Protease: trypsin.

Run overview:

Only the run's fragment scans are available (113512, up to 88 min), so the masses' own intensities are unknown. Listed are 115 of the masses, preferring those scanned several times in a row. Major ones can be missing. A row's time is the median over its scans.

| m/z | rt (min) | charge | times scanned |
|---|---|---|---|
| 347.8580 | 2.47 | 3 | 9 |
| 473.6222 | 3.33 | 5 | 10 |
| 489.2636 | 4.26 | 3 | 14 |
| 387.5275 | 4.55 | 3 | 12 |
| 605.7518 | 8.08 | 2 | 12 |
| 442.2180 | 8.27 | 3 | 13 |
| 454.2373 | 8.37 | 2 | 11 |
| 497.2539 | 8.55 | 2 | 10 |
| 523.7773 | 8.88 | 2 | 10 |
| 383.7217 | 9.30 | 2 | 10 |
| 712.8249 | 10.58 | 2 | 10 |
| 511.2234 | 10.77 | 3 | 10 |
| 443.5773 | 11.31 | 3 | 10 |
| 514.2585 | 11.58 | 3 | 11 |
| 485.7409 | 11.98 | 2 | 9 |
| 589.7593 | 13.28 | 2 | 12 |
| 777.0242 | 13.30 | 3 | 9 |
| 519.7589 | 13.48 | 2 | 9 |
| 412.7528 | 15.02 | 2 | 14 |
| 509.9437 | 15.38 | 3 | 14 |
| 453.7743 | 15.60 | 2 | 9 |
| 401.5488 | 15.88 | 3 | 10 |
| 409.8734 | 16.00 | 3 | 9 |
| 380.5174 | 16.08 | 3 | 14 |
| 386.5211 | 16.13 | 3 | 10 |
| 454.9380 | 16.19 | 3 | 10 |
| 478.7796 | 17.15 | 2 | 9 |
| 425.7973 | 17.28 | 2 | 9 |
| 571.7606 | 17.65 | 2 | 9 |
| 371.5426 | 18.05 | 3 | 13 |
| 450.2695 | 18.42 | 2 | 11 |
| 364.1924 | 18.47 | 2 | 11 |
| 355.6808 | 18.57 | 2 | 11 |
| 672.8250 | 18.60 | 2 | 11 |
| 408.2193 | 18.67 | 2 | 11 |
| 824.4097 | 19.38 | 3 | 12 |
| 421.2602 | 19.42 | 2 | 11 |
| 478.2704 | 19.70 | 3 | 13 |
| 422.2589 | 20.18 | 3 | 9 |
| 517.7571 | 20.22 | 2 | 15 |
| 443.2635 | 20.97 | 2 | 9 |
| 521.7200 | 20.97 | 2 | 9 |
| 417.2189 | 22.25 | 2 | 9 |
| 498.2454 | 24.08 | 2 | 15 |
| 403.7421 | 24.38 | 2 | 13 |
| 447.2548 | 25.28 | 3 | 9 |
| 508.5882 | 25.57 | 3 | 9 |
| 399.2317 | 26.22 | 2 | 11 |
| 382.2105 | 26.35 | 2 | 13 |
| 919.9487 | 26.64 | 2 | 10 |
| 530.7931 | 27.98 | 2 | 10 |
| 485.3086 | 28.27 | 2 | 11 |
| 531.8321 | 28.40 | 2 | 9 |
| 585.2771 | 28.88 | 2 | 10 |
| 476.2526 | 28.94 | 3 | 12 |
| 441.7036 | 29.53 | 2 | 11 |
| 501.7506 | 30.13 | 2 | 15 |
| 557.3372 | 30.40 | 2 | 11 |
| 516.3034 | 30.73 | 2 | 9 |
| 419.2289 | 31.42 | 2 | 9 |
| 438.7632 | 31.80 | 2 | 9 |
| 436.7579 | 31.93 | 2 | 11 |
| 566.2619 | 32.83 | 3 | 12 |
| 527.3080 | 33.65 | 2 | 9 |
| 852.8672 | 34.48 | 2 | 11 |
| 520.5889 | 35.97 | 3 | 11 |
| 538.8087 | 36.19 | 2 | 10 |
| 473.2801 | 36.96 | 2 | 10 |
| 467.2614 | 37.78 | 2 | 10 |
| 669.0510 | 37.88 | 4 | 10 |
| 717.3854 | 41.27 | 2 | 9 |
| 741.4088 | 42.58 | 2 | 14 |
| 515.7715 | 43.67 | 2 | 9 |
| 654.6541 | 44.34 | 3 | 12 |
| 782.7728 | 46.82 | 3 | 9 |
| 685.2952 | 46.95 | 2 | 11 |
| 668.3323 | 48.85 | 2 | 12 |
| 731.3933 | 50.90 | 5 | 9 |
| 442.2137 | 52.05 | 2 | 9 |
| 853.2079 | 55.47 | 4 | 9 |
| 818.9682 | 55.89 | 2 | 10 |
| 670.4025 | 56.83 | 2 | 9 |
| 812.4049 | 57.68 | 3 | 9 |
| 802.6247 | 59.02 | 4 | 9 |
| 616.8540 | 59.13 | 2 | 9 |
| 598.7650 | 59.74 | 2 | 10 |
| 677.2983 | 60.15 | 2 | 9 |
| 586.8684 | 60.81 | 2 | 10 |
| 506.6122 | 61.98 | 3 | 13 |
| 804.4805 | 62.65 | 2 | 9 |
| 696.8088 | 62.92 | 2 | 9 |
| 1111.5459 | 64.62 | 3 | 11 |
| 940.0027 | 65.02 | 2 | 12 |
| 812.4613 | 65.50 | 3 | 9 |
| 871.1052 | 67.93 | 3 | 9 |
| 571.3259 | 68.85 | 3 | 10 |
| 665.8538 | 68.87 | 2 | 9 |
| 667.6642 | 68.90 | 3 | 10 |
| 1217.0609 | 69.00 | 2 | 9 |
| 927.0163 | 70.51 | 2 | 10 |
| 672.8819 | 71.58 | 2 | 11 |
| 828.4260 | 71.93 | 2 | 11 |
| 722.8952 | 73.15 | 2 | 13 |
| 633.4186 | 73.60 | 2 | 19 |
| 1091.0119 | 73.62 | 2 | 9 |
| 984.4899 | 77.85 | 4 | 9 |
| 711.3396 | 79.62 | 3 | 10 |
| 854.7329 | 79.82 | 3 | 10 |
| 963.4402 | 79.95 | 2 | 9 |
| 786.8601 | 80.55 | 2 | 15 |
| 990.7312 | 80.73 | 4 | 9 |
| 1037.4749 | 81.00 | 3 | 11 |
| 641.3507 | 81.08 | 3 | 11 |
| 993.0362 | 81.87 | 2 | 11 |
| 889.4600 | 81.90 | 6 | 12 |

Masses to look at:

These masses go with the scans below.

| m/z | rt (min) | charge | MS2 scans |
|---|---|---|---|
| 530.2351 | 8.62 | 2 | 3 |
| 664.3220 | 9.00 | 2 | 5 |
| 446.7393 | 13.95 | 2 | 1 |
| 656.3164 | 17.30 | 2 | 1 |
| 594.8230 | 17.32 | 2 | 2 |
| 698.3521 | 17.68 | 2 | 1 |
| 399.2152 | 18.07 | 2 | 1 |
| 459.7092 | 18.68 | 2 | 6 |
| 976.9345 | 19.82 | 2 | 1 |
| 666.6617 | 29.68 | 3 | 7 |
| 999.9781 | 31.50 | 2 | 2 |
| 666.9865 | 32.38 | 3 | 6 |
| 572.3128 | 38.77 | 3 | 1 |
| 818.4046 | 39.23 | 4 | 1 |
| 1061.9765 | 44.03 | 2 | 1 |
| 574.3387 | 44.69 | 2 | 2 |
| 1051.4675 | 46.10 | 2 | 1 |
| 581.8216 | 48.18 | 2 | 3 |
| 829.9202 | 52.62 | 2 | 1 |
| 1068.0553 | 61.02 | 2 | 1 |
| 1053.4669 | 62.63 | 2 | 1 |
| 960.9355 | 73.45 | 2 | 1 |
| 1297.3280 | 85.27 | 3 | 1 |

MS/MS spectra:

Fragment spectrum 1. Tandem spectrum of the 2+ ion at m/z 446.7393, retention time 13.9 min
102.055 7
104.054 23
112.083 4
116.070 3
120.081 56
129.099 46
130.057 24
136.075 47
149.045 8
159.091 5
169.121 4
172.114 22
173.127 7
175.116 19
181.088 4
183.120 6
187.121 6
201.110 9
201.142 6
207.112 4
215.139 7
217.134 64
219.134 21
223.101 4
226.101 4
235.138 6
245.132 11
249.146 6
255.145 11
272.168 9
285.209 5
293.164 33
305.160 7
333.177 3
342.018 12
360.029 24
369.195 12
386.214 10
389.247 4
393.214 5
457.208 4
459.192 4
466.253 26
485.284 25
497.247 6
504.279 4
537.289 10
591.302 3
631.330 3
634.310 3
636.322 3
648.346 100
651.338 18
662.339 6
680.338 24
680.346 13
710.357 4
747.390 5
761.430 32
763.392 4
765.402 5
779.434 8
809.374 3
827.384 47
Peptide candidates:
1) MLYVNPR: high, 99%
Annotation:
ion	m/z
y5	648.35
a2	217.13
Imm-Y	136.08
y6	761.43
y4	485.28
Imm-M	104.05
y1	175.12
b2	245.13
y2-NH3	255.15
y3	386.21
y2	272.17

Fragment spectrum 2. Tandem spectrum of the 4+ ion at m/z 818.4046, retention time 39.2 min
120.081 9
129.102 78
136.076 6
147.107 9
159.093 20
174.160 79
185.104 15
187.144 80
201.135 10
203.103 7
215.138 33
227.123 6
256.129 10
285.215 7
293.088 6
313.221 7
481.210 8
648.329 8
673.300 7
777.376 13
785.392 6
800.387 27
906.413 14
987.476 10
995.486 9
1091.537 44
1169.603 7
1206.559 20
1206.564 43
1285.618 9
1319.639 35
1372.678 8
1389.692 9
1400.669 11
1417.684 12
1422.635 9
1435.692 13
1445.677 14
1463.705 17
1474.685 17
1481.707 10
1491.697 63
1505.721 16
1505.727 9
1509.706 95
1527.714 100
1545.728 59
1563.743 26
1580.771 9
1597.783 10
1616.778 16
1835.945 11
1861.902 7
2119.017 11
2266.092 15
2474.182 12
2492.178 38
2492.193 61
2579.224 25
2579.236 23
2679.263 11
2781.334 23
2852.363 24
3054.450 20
Peptide candidates:
1) TLTTATTSPEFEKDQLWLN[Deamidated]GKEESLGSER at M+2: fairly high, 90%
Annotation:
ion	m/z
y27^2+	1527.71
a2	187.14
b22	2492.19
y10	1091.54
y12	1319.64
b2	215.14
y22	2579.22
y25	2852.36
y24	2781.33
y11	1206.56
Imm-W	159.09
y27	3054.45
b27-NH3^2+	1474.69
y13	1505.72
y19	2266.09
y8	906.41
y7	777.38
y25-H2O^2+	1417.68
b22-H2O	2474.18
y18	2119.02
y17^2+	995.49
b13-H2O	1389.69
Imm-F	120.08
y6	648.33
internal TT	203.10
y16	1861.90

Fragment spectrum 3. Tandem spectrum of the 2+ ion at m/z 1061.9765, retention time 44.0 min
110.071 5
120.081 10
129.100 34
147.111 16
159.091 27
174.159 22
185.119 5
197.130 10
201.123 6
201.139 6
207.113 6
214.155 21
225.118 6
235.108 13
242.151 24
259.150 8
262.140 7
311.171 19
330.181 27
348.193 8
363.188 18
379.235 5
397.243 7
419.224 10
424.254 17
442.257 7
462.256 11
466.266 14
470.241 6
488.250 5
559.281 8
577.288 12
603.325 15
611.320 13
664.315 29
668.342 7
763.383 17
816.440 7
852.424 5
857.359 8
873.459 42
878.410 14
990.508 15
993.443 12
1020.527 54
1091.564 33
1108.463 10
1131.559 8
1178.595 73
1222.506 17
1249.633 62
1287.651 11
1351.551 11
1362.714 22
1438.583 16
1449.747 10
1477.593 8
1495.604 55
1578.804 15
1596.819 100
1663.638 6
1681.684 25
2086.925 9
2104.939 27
Peptide candidates:
1) QLSLWGSENDDDVSDVTDK: high, 99%
Annotation:
ion	m/z
y14	1495.60
y6	664.32
Imm-W	159.09
y15	1681.68
b2	242.15
a2	214.16
b3-H2O	311.17
y3	363.19
y11	1222.51
b4-H2O	424.25
y7	763.38
y13	1438.58
y1	147.11
y8	878.41
b5-NH3	611.32
y5	577.29
y9	993.44
y4	462.26
y12	1351.55
y10	1108.46
y14-H2O	1477.59
b6-NH3	668.34
y2	262.14

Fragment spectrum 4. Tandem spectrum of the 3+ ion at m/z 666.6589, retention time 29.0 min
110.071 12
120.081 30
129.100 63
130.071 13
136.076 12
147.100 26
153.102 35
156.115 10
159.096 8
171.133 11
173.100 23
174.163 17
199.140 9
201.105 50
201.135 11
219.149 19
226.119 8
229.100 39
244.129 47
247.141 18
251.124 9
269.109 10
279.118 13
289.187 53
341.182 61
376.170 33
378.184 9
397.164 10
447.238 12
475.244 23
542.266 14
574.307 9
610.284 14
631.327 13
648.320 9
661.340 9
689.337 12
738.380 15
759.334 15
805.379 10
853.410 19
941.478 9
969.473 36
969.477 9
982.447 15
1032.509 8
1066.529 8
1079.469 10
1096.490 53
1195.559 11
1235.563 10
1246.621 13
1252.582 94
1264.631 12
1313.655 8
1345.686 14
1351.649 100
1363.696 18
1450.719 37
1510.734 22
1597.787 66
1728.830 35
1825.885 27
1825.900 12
Peptide candidates:
1) TAPMFVVGVNEDKYNGEK: high, 99%
Annotation:
ion	m/z
y12	1351.65
y11	1252.58
y14	1597.79
y9	1096.49
y13	1450.72
y15	1728.83
internal PMF	376.17
Imm-F	120.08
y16	1825.89
y7	853.41
y6	738.38
y8	982.45
y5	610.28
internal PMFVVG	631.33
Imm-Y	136.08
y10	1195.56
y11-NH3	1235.56
y9-NH3	1079.47
internal PMFVV	574.31
internal MFV	378.18

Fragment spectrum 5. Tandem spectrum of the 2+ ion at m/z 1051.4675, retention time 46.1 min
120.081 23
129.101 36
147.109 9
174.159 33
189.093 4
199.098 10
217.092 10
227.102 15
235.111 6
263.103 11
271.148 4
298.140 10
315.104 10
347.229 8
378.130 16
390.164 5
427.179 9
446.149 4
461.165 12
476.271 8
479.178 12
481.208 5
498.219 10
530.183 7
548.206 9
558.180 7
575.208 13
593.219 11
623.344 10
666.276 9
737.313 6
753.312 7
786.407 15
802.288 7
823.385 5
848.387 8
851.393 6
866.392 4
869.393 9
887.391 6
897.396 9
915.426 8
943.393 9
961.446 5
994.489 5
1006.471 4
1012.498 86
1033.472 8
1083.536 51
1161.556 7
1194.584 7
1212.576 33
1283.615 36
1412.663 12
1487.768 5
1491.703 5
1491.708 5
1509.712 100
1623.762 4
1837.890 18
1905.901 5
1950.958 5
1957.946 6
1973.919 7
Peptide candidates:
1) FDDTNPEAEAPEYFESIK: high, 99%
Annotation:
ion	m/z
y13	1509.71
y8	1012.50
y9	1083.54
y11	1283.62
y1-H2O	129.10
y10	1212.58
Imm-F	120.08
b3	378.13
y6	786.41
internal PE	227.10
b5-H2O	575.21
b4-H2O	461.17
y12	1412.66
b4	479.18
b2	263.10
b5	593.22
y5	623.34
internal PEAEA	498.22
internal PEA	298.14
internal PEAE	427.18
internal PEYFE	666.28
y4	476.27
y3	347.23
internal PEYFES	753.31
b7-NH3	802.29
a2	235.11
internal PEY	390.16
y8-H2O	994.49
y13-H2O	1491.70
internal DDTN	446.15
y14	1623.76

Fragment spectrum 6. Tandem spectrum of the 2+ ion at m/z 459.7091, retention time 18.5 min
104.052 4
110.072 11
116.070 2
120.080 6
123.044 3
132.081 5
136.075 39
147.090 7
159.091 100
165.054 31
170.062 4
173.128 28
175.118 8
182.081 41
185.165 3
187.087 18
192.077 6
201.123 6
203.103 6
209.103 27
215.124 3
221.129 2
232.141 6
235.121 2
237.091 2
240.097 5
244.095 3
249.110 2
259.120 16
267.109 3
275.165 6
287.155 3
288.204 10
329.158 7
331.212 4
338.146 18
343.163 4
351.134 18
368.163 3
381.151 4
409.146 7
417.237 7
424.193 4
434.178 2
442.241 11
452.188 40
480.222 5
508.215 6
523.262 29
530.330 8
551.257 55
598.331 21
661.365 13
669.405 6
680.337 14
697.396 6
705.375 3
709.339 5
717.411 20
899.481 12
Peptide candidates:
1) AHENVWY: high, 99%
Annotation:
ion	m/z
Imm-W	159.09
b5	551.26
y1	182.08
b4	452.19
Imm-Y	136.08
a5	523.26
b2	209.10
b3	338.15
Imm-H	110.07
internal HENV	480.22
y6^2+	424.19
internal HEN	381.15
internal ENV	343.16
y2	368.16
internal EN	244.10
internal HE	267.11
b4-H2O	434.18

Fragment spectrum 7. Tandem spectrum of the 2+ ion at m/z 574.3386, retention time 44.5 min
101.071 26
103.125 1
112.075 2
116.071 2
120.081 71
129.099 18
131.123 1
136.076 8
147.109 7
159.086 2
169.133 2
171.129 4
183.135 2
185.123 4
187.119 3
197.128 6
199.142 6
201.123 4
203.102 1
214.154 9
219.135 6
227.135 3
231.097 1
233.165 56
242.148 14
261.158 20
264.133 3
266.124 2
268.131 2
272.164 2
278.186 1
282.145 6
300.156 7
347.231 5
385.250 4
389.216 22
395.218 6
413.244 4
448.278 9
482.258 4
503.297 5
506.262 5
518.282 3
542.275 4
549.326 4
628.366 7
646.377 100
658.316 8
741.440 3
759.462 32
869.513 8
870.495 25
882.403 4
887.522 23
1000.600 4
Peptide candidates:
1) FLQLPTTLSK: high, 99%
Annotation:
ion	m/z
y6	646.38
Imm-F	120.08
a2	233.17
y7	759.46
Imm-Q	101.07
y8-NH3	870.50
y8	887.52
b3	389.22
b2	261.16
internal LQ	242.15
internal LQ-CO	214.15
y4	448.28
y8-H2O	869.51
y6-H2O	628.37
internal PTT	300.16
internal PTT-H2O	282.15
y3	347.23
y5	549.33
y9	1000.60
internal LS	201.12
y7-H2O	741.44
internal TT	203.10

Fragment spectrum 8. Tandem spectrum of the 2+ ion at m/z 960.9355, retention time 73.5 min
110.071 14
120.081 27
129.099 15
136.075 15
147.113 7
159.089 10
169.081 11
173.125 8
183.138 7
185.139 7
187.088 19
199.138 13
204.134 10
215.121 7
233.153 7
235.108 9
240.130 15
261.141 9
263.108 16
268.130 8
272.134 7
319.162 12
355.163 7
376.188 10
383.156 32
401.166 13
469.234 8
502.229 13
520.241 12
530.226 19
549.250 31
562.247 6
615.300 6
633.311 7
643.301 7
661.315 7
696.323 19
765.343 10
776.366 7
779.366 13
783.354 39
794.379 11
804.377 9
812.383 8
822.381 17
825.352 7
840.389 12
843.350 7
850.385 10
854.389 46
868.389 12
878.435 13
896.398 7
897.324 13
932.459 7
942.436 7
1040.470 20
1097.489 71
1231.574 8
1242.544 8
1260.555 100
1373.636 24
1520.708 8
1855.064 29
Peptide candidates:
1) EGVDFIYGWASFTEDGK: high, 99%
Annotation:
ion	m/z
y11	1260.56
y10	1097.49
y8	854.39
y7	783.35
b4-H2O	383.16
y5	549.25
Imm-F	120.08
y12	1373.64
y9	1040.47
b5-H2O	530.23
y6	696.32
Imm-Y	136.08
b4	401.17
y3	319.16
y2	204.13
internal DFI	376.19
y7-H2O	765.34
internal SF	235.11
y11-H2O	1242.54
b3-H2O	268.13
y13	1520.71
y1	147.11
b6	661.32
b6-H2O	643.30

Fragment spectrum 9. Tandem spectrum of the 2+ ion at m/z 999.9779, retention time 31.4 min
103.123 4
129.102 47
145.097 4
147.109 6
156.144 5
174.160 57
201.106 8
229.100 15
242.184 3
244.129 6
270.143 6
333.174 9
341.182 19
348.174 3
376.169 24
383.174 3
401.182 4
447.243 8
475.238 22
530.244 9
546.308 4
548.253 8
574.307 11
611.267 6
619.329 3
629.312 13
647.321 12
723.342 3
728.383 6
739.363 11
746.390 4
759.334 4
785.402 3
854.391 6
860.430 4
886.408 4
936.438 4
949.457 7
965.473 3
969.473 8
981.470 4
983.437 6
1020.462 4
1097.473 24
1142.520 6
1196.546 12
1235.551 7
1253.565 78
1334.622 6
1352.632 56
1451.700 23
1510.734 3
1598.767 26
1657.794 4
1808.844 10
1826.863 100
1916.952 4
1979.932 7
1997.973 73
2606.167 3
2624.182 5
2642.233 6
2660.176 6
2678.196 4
Compared with scan 4, this peptide measures about 0.99 Da heavier. Moved by the same mass: scan 4's y5 to 611.27, y6 to 739.36, y7 to 854.39, y8 to 983.44, y9 to 1097.47.
Peptide candidates:
1) TAPMFVVGVNEDKYN[Deamidated]GEK: fairly high, 95%
Annotation:
ion	m/z
y16	1826.86
y11	1253.57
y12	1352.63
y1-H2O	129.10
y14	1598.77
y9	1097.47
internal PMF	376.17
y13	1451.70
internal PMFV	475.24
internal PM	229.10
b6-H2O	629.31
y10	1196.55
b6	647.32
internal PMFVV	574.31
y6	739.36
y16-H2O	1808.84
y3	333.17
b5-H2O	530.24
b5	548.25
internal PM-CO	201.11
y11-H2O	1235.55
y17^2+	949.46
y7	854.39
y5	611.27
b3	270.14
b7-H2O	728.38
y8	983.44
internal DK	244.13
y12-H2O	1334.62
a2	145.10
b7	746.39
b4	401.18
a6	619.33
b8-H2O	785.40
b4-H2O	383.17

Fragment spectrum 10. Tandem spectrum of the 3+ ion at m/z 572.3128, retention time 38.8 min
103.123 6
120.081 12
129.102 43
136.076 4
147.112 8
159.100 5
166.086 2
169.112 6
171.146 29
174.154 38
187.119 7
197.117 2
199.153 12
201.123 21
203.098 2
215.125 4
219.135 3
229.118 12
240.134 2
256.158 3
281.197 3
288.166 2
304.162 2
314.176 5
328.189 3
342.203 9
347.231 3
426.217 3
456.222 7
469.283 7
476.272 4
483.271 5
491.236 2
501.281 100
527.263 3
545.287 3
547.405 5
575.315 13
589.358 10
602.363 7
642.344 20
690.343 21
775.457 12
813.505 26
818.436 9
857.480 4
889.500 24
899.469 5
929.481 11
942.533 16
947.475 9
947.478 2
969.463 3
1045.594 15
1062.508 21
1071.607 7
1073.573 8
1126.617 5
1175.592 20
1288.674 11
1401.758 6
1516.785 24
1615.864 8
Peptide candidates:
1) VVDLLLDEKN[Deamidated]ASLER: high, 99%
Annotation:
ion	m/z
a2	171.15
y13	1516.79
y9	1062.51
y6	690.34
y10	1175.59
y5	575.32
y11	1288.67
internal DLL	342.20
y7	818.44
y14	1615.86
y12	1401.76
b3	314.18
internal VDL	328.19
y8	947.48
y2	304.16

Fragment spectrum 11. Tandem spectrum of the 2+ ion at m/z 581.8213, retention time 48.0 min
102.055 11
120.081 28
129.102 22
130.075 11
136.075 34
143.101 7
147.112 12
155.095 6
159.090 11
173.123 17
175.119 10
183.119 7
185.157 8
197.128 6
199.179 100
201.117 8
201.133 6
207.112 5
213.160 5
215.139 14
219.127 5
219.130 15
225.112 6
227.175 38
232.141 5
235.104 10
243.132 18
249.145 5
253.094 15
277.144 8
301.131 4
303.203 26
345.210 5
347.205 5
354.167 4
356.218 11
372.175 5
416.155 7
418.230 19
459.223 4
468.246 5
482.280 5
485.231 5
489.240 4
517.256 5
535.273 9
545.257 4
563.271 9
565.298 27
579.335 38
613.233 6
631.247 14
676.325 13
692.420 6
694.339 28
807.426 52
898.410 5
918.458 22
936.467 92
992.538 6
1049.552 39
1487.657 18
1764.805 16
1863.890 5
Peptide candidates:
1) ILELEFDGVK: high, 99%
Annotation:
ion	m/z
a2	199.18
y8	936.47
y7	807.43
y9	1049.55
b2	227.18
y6	694.34
Imm-F	120.08
y5	565.30
y3	303.20
y8-H2O	918.46
y1-H2O	129.10
y4	418.23
internal LE	243.13
internal LE-CO	215.14
y6-H2O	676.33
y1	147.11
b3	356.22
Imm-E	102.06
internal ELE	372.18
internal ELE-H2O	354.17

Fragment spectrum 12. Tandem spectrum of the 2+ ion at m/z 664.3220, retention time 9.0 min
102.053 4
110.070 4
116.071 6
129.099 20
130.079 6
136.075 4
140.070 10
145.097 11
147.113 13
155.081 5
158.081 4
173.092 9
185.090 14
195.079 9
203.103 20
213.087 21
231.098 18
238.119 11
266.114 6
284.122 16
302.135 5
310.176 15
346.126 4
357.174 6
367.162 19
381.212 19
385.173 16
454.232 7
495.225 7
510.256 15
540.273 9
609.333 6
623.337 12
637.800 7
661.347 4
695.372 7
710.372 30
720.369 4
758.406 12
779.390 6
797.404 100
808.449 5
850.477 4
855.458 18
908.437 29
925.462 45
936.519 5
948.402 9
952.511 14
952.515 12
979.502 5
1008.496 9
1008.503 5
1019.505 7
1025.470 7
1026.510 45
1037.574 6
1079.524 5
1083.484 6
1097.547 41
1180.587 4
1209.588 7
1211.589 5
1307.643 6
Peptide candidates:
1) ETATQSSLEAYK: high, 99%
Annotation:
ion	m/z
y7	797.40
y9	1026.51
y8	925.46
y10	1097.55
y6	710.37
y8-NH3	908.44
b2-H2O	213.09
a2	203.10
y3	381.21
b2	231.10
b3-H2O	284.12
b4-H2O	385.17
y2	310.18
y4	510.26
y1	147.11
y5	623.34
internal TA-CO	145.10
internal TA	173.09
y10-H2O^2+	540.27
y8-H2O^2+	454.23
y7-H2O	779.39
internal TA-H2O	155.08
b3	302.14
y9-H2O	1008.50
y11-H2O	1180.59
Imm-Y	136.08

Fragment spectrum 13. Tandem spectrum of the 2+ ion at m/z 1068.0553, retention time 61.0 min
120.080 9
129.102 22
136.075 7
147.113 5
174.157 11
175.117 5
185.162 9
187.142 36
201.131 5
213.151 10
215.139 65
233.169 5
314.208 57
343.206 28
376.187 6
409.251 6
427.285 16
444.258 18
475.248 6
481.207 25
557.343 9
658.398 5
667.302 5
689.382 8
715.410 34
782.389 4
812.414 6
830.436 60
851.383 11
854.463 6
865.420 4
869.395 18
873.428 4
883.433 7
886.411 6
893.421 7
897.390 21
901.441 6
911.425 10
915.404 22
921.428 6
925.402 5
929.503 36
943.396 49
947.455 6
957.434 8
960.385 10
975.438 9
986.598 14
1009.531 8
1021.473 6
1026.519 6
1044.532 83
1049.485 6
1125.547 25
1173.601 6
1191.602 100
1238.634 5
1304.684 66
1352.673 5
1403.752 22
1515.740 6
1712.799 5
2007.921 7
Peptide candidates:
1) KVIDYYNLPLTFEEFDK at M+1: medium, 80%
Annotation:
ion	m/z
y9	1125.55
y7	915.40
y1-H2O	129.10
y7-H2O	897.39
Imm-F	120.08
b8	1009.53
Imm-Y	136.08
y12	1515.74
y1	147.11
y10	1238.63
y11	1352.67
y5	667.30

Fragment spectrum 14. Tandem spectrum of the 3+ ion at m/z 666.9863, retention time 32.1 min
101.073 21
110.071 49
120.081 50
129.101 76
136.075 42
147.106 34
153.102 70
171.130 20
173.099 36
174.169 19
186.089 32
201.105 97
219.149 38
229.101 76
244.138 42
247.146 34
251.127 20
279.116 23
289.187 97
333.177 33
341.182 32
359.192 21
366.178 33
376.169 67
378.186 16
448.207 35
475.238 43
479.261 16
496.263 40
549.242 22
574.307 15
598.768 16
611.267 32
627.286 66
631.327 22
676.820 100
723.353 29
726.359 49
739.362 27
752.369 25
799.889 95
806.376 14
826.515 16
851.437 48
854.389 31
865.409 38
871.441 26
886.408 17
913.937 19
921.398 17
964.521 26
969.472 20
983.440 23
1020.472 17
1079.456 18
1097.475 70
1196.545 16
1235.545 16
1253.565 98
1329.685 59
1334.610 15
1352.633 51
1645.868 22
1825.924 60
Same neutral mass as scan 9, in a different charge state. Recurring here: that scan's y5, y6, y7, y8, y9, y10, y11 and y12.
Peptide candidates:
1) TAPMFVVGVNEDKYN[Deamidated]GEK: high, 98%
Annotation:
ion	m/z
y12^2+	676.82
y11	1253.57
y14^2+	799.89
y1-H2O	129.10
y9	1097.48
internal PMF	376.17
y11^2+	627.29
y12	1352.63
Imm-F	120.08
y13^2+	726.36
internal PMFV	475.24
Imm-Y	136.08
y15^2+	865.41
y4	448.21
y3	333.18
y5	611.27
y7	854.39
y6	739.36
y8	983.44
y9^2+	549.24
internal PMFVVG	631.33
y16^2+	913.94
y9-H2O	1079.46
internal MFV	378.19
y11-H2O	1235.55
y10	1196.55
internal PMFVV	574.31

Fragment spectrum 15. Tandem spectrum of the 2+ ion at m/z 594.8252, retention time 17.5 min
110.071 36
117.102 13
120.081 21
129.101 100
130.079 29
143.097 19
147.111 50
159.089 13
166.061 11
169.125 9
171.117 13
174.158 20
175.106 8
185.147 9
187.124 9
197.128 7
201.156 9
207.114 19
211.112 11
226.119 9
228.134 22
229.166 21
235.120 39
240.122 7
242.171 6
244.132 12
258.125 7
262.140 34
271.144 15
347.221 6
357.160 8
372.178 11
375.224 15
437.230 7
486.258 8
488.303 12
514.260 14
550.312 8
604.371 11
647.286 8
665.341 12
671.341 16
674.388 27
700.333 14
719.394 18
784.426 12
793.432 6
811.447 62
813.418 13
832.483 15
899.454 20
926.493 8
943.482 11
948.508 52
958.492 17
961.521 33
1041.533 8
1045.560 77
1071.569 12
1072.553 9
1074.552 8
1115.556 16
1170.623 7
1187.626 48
Peptide candidates:
1) VQEIDGSLTVK: high, 99%
Annotation:
ion	m/z
y1-H2O	129.10
y1	147.11
y9	961.52
b2	228.13
y7	719.39
y8	832.48
y10-H2O	1071.57
b2-NH3	211.11
y6	604.37
b9	943.48
y10-NH3	1072.55

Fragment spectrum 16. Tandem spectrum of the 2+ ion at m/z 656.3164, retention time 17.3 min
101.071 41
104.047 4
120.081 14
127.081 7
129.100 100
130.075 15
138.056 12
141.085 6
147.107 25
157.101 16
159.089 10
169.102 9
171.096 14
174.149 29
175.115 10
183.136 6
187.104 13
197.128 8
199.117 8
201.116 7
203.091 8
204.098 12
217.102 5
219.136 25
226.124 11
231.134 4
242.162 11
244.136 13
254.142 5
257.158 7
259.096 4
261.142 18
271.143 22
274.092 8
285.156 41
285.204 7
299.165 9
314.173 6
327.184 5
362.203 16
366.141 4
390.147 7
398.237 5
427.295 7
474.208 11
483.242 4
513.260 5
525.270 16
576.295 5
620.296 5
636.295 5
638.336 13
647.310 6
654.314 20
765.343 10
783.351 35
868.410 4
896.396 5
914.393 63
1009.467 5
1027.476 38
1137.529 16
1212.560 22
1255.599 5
Peptide candidates:
1) VGQLMEEYTNK: high, 99%
Annotation:
ion	m/z
a2	129.10
y7	914.39
b3	285.16
Imm-Q	101.07
y8	1027.48
y6	783.35
y10	1212.56
y5	654.31
y9-H2O	1137.53
y4	525.27
y3	362.20
y6-H2O	765.34
a3	257.16
parent-H2O^2+	647.31
y8-H2O	1009.47
y5-H2O	636.30
b4	398.24

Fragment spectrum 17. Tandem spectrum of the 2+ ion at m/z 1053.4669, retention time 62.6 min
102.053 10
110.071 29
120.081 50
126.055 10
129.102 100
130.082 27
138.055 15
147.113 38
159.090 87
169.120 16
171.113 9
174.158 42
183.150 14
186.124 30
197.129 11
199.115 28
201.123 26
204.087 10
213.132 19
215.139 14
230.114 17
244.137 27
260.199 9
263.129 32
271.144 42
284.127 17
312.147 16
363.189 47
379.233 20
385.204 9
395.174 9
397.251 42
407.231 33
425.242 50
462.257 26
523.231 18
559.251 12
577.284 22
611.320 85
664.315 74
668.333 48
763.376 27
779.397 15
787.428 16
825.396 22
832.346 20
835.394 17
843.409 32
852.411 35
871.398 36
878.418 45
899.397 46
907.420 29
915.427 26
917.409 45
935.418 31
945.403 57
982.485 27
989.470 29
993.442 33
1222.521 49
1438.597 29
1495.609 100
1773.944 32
Against scan 3, this peptide measures about 17.02 Da lighter. Recurring here: scan 3's y5, y6, y7, y8, y9, y11, y13 and y14.
Peptide candidates:
1) [Gln->pyro-Glu]-QLSLWGSENDDDVSDVTDK: fairly high, 90%
Annotation:
ion	m/z
y14	1495.61
y1-H2O	129.10
Imm-W	159.09
b5	611.32
y6	664.32
b4	425.24
y11	1222.52
b6	668.33
y3	363.19
y8	878.42
y1	147.11
b4-H2O	407.23
y9	993.44
y13	1438.60
y7	763.38
internal LS	201.12
y4	462.26
y5	577.28
y15-H2O^2+	832.35
a2	197.13

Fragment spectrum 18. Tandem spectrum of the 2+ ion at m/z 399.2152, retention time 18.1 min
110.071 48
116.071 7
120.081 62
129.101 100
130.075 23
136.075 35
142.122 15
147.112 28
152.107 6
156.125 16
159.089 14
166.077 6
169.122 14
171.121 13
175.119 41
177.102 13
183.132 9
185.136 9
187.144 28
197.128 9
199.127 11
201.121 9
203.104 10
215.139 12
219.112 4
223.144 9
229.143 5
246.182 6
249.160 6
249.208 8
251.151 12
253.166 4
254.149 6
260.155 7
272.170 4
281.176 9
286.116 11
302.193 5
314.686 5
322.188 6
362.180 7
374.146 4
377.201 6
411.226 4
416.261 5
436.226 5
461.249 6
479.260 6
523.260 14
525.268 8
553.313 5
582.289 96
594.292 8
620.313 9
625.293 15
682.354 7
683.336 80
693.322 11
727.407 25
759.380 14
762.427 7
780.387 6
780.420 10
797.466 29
Peptide candidates: not identified

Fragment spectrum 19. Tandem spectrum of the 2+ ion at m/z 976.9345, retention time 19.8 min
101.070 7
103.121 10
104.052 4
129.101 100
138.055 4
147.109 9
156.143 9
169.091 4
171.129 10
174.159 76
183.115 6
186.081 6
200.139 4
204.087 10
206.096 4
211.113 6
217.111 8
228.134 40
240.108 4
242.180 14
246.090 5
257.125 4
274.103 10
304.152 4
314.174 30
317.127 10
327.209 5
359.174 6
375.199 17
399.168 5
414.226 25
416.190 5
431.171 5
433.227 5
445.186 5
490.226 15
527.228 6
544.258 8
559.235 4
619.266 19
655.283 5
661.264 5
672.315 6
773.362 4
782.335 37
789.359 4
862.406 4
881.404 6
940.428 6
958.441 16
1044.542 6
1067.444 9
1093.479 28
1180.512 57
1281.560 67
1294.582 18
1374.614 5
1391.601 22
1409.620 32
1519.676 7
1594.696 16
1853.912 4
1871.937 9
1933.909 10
Peptide candidates:
1) LNMGQQTSDPVYEDAER: high, 99%
Annotation:
ion	m/z
y11	1281.56
y10	1180.51
b2	228.13
y6	782.34
y12	1409.62
y9	1093.48
y12-H2O	1391.60
y5	619.27
y3	375.20
y14	1594.70
y4	490.23
internal MGQ	317.13
b5	544.26
Imm-Q	101.07
y13-H2O	1519.68
b5-NH3	527.23
b6	672.32
y7	881.40
b3	359.17
b6-NH3	655.28
internal NMGQ	431.17
internal MGQQ	445.19
b4-NH3	399.17
b4	416.19
internal NM	246.09
b7	773.36
a2	200.14
Imm-M	104.05
internal QQ	257.13

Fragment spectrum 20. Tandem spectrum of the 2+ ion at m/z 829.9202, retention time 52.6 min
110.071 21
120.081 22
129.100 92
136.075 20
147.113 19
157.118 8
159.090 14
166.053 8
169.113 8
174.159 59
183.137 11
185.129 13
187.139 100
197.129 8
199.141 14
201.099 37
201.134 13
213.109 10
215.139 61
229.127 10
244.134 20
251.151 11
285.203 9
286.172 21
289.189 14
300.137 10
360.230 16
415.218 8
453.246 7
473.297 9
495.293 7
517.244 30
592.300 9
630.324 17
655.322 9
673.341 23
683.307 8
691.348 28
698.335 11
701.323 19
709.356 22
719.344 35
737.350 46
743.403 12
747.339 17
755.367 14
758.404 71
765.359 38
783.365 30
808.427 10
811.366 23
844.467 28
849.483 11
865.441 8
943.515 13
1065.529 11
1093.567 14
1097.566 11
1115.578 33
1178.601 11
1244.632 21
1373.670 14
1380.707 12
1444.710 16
Peptide candidates:
1) TLAEEGDVTLLHLTM[Oxidation]: high, 98%
Annotation:
ion	m/z
b2	215.14
y10	1115.58
y4	517.24
y7	844.47
y11	1244.63
b3	286.17
Imm-H	110.07
y5	630.32
y13	1444.71
y12	1373.67
y8	943.52
y6	743.40
y13-CH4SO	1380.71
y10-H2O	1097.57
b4	415.22
y1	166.05
b2-H2O	197.13
y4-CH4SO	453.25

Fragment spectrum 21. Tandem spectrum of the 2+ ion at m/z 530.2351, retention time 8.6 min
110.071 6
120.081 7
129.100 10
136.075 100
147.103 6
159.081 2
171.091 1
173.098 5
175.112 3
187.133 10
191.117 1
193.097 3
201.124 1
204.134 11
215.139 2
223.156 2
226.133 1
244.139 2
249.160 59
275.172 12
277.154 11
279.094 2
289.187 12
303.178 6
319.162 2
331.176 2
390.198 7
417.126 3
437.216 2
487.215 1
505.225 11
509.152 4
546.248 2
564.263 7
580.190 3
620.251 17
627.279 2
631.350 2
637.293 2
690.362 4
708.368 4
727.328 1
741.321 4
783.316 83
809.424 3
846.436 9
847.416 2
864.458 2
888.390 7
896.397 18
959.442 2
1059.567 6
Peptide candidates:
1) YLYDDDAGK: high, 99%
Annotation:
ion	m/z
Imm-Y	136.08
y7	783.32
a2	249.16
y8	896.40
y6	620.25
y3	275.17
y2	204.13
b2	277.15
y5	505.23
y4	390.20
internal YDDD	509.15
internal DDDA	417.13
y5-H2O	487.22

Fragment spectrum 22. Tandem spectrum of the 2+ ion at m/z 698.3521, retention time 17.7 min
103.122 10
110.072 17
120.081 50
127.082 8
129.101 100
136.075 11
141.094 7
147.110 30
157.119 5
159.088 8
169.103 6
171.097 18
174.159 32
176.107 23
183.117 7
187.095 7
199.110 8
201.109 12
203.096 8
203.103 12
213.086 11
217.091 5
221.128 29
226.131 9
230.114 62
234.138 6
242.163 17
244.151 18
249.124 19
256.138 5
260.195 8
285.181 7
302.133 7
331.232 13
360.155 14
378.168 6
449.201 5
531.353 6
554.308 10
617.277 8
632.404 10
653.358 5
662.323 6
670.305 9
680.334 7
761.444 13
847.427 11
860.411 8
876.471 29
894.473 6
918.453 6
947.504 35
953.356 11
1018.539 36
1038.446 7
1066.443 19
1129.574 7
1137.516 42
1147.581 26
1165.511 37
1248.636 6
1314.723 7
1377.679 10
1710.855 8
Peptide candidates:
1) FTEAADETTVAIK: high, 99%
Annotation:
ion	m/z
y1-H2O	129.10
Imm-F	120.08
y10	1018.54
y9	947.50
y1	147.11
y8	876.47
a2	221.13
y11	1147.58
b2	249.12
b3-H2O	360.16
y7	761.44
y3	331.23
y6	632.40
y2	260.20
y11-H2O	1129.57
internal TEA	302.13
b3	378.17
y12	1248.64
y5	531.35
b4	449.20

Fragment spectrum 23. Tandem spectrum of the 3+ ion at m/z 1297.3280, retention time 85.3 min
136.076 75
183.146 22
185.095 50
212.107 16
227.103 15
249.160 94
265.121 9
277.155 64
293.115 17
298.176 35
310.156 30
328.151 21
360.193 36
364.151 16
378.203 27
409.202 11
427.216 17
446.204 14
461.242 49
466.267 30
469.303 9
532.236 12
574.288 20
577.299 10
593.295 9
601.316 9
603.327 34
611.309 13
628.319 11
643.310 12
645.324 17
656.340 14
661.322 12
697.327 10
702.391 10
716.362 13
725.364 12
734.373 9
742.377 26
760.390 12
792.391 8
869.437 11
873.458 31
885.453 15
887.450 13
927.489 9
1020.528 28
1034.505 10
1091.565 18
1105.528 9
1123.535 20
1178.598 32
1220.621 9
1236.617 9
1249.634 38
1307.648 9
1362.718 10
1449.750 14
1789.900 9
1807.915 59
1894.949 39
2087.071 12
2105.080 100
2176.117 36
Peptide candidates:
1) LYTTPETVFSVYEALAPISPNFSIASAFGNVHGVYK: fairly high, 90%
Annotation:
ion	m/z
y20	2105.08
a2	249.16
Imm-Y	136.08
b2	277.16
y17	1807.92
b4-H2O	461.24
y18	1894.95
y12	1249.63
y21	2176.12
b3-H2O	360.19
internal PIS	298.18
y5	603.33
y11	1178.60
y8	873.46
y4	466.27
y9	1020.53
b3	378.20
internal TPE	328.15
internal PETVF	574.29
y10	1091.57
internal YE	293.12
internal PETV	427.22
internal YEA	364.15
internal PE	227.10
internal PISPNF	656.34
internal SPNF	446.20
y14	1449.75
b8-H2O	887.45
internal PETVFS	661.32
y20-H2O	2087.07
y13	1362.72
y6	702.39
b11-H2O	1220.62
y17-H2O	1789.90
internal YT	265.12

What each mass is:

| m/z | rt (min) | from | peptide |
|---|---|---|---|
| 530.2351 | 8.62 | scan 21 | YLYDDDAGK |
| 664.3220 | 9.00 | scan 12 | ETATQSSLEAYK |
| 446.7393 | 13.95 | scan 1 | MLYVNPR |
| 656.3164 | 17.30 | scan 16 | VGQLMEEYTNK |
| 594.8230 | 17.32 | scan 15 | VQEIDGSLTVK |
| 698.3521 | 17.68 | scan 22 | FTEAADETTVAIK |
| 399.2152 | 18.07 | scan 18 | unknown |
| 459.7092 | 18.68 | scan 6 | AHENVWY |
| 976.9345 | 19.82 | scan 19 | LNMGQQTSDPVYEDAER |
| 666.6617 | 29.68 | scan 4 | TAPMFVVGVNEDKYNGEK |
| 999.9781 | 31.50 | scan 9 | TAPMFVVGVNEDKYN[Deamidated]GEK |
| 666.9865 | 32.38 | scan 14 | TAPMFVVGVNEDKYN[Deamidated]GEK |
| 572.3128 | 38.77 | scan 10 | VVDLLLDEKN[Deamidated]ASLER |
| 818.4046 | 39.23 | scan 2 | TLTTATTSPEFEKDQLWLN[Deamidated]GKEESLGSER at M+2 |
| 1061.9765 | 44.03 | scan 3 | QLSLWGSENDDDVSDVTDK |
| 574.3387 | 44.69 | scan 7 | FLQLPTTLSK |
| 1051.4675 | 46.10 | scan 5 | FDDTNPEAEAPEYFESIK |
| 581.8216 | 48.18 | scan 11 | ILELEFDGVK |
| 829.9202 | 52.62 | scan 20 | TLAEEGDVTLLHLTM[Oxidation] |
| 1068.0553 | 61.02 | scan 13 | KVIDYYNLPLTFEEFDK at M+1 (uncertain) |
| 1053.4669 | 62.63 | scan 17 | [Gln->pyro-Glu]-QLSLWGSENDDDVSDVTDK |
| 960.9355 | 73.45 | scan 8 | EGVDFIYGWASFTEDGK |
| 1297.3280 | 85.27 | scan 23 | LYTTPETVFSVYEALAPISPNFSIASAFGNVHGVYK |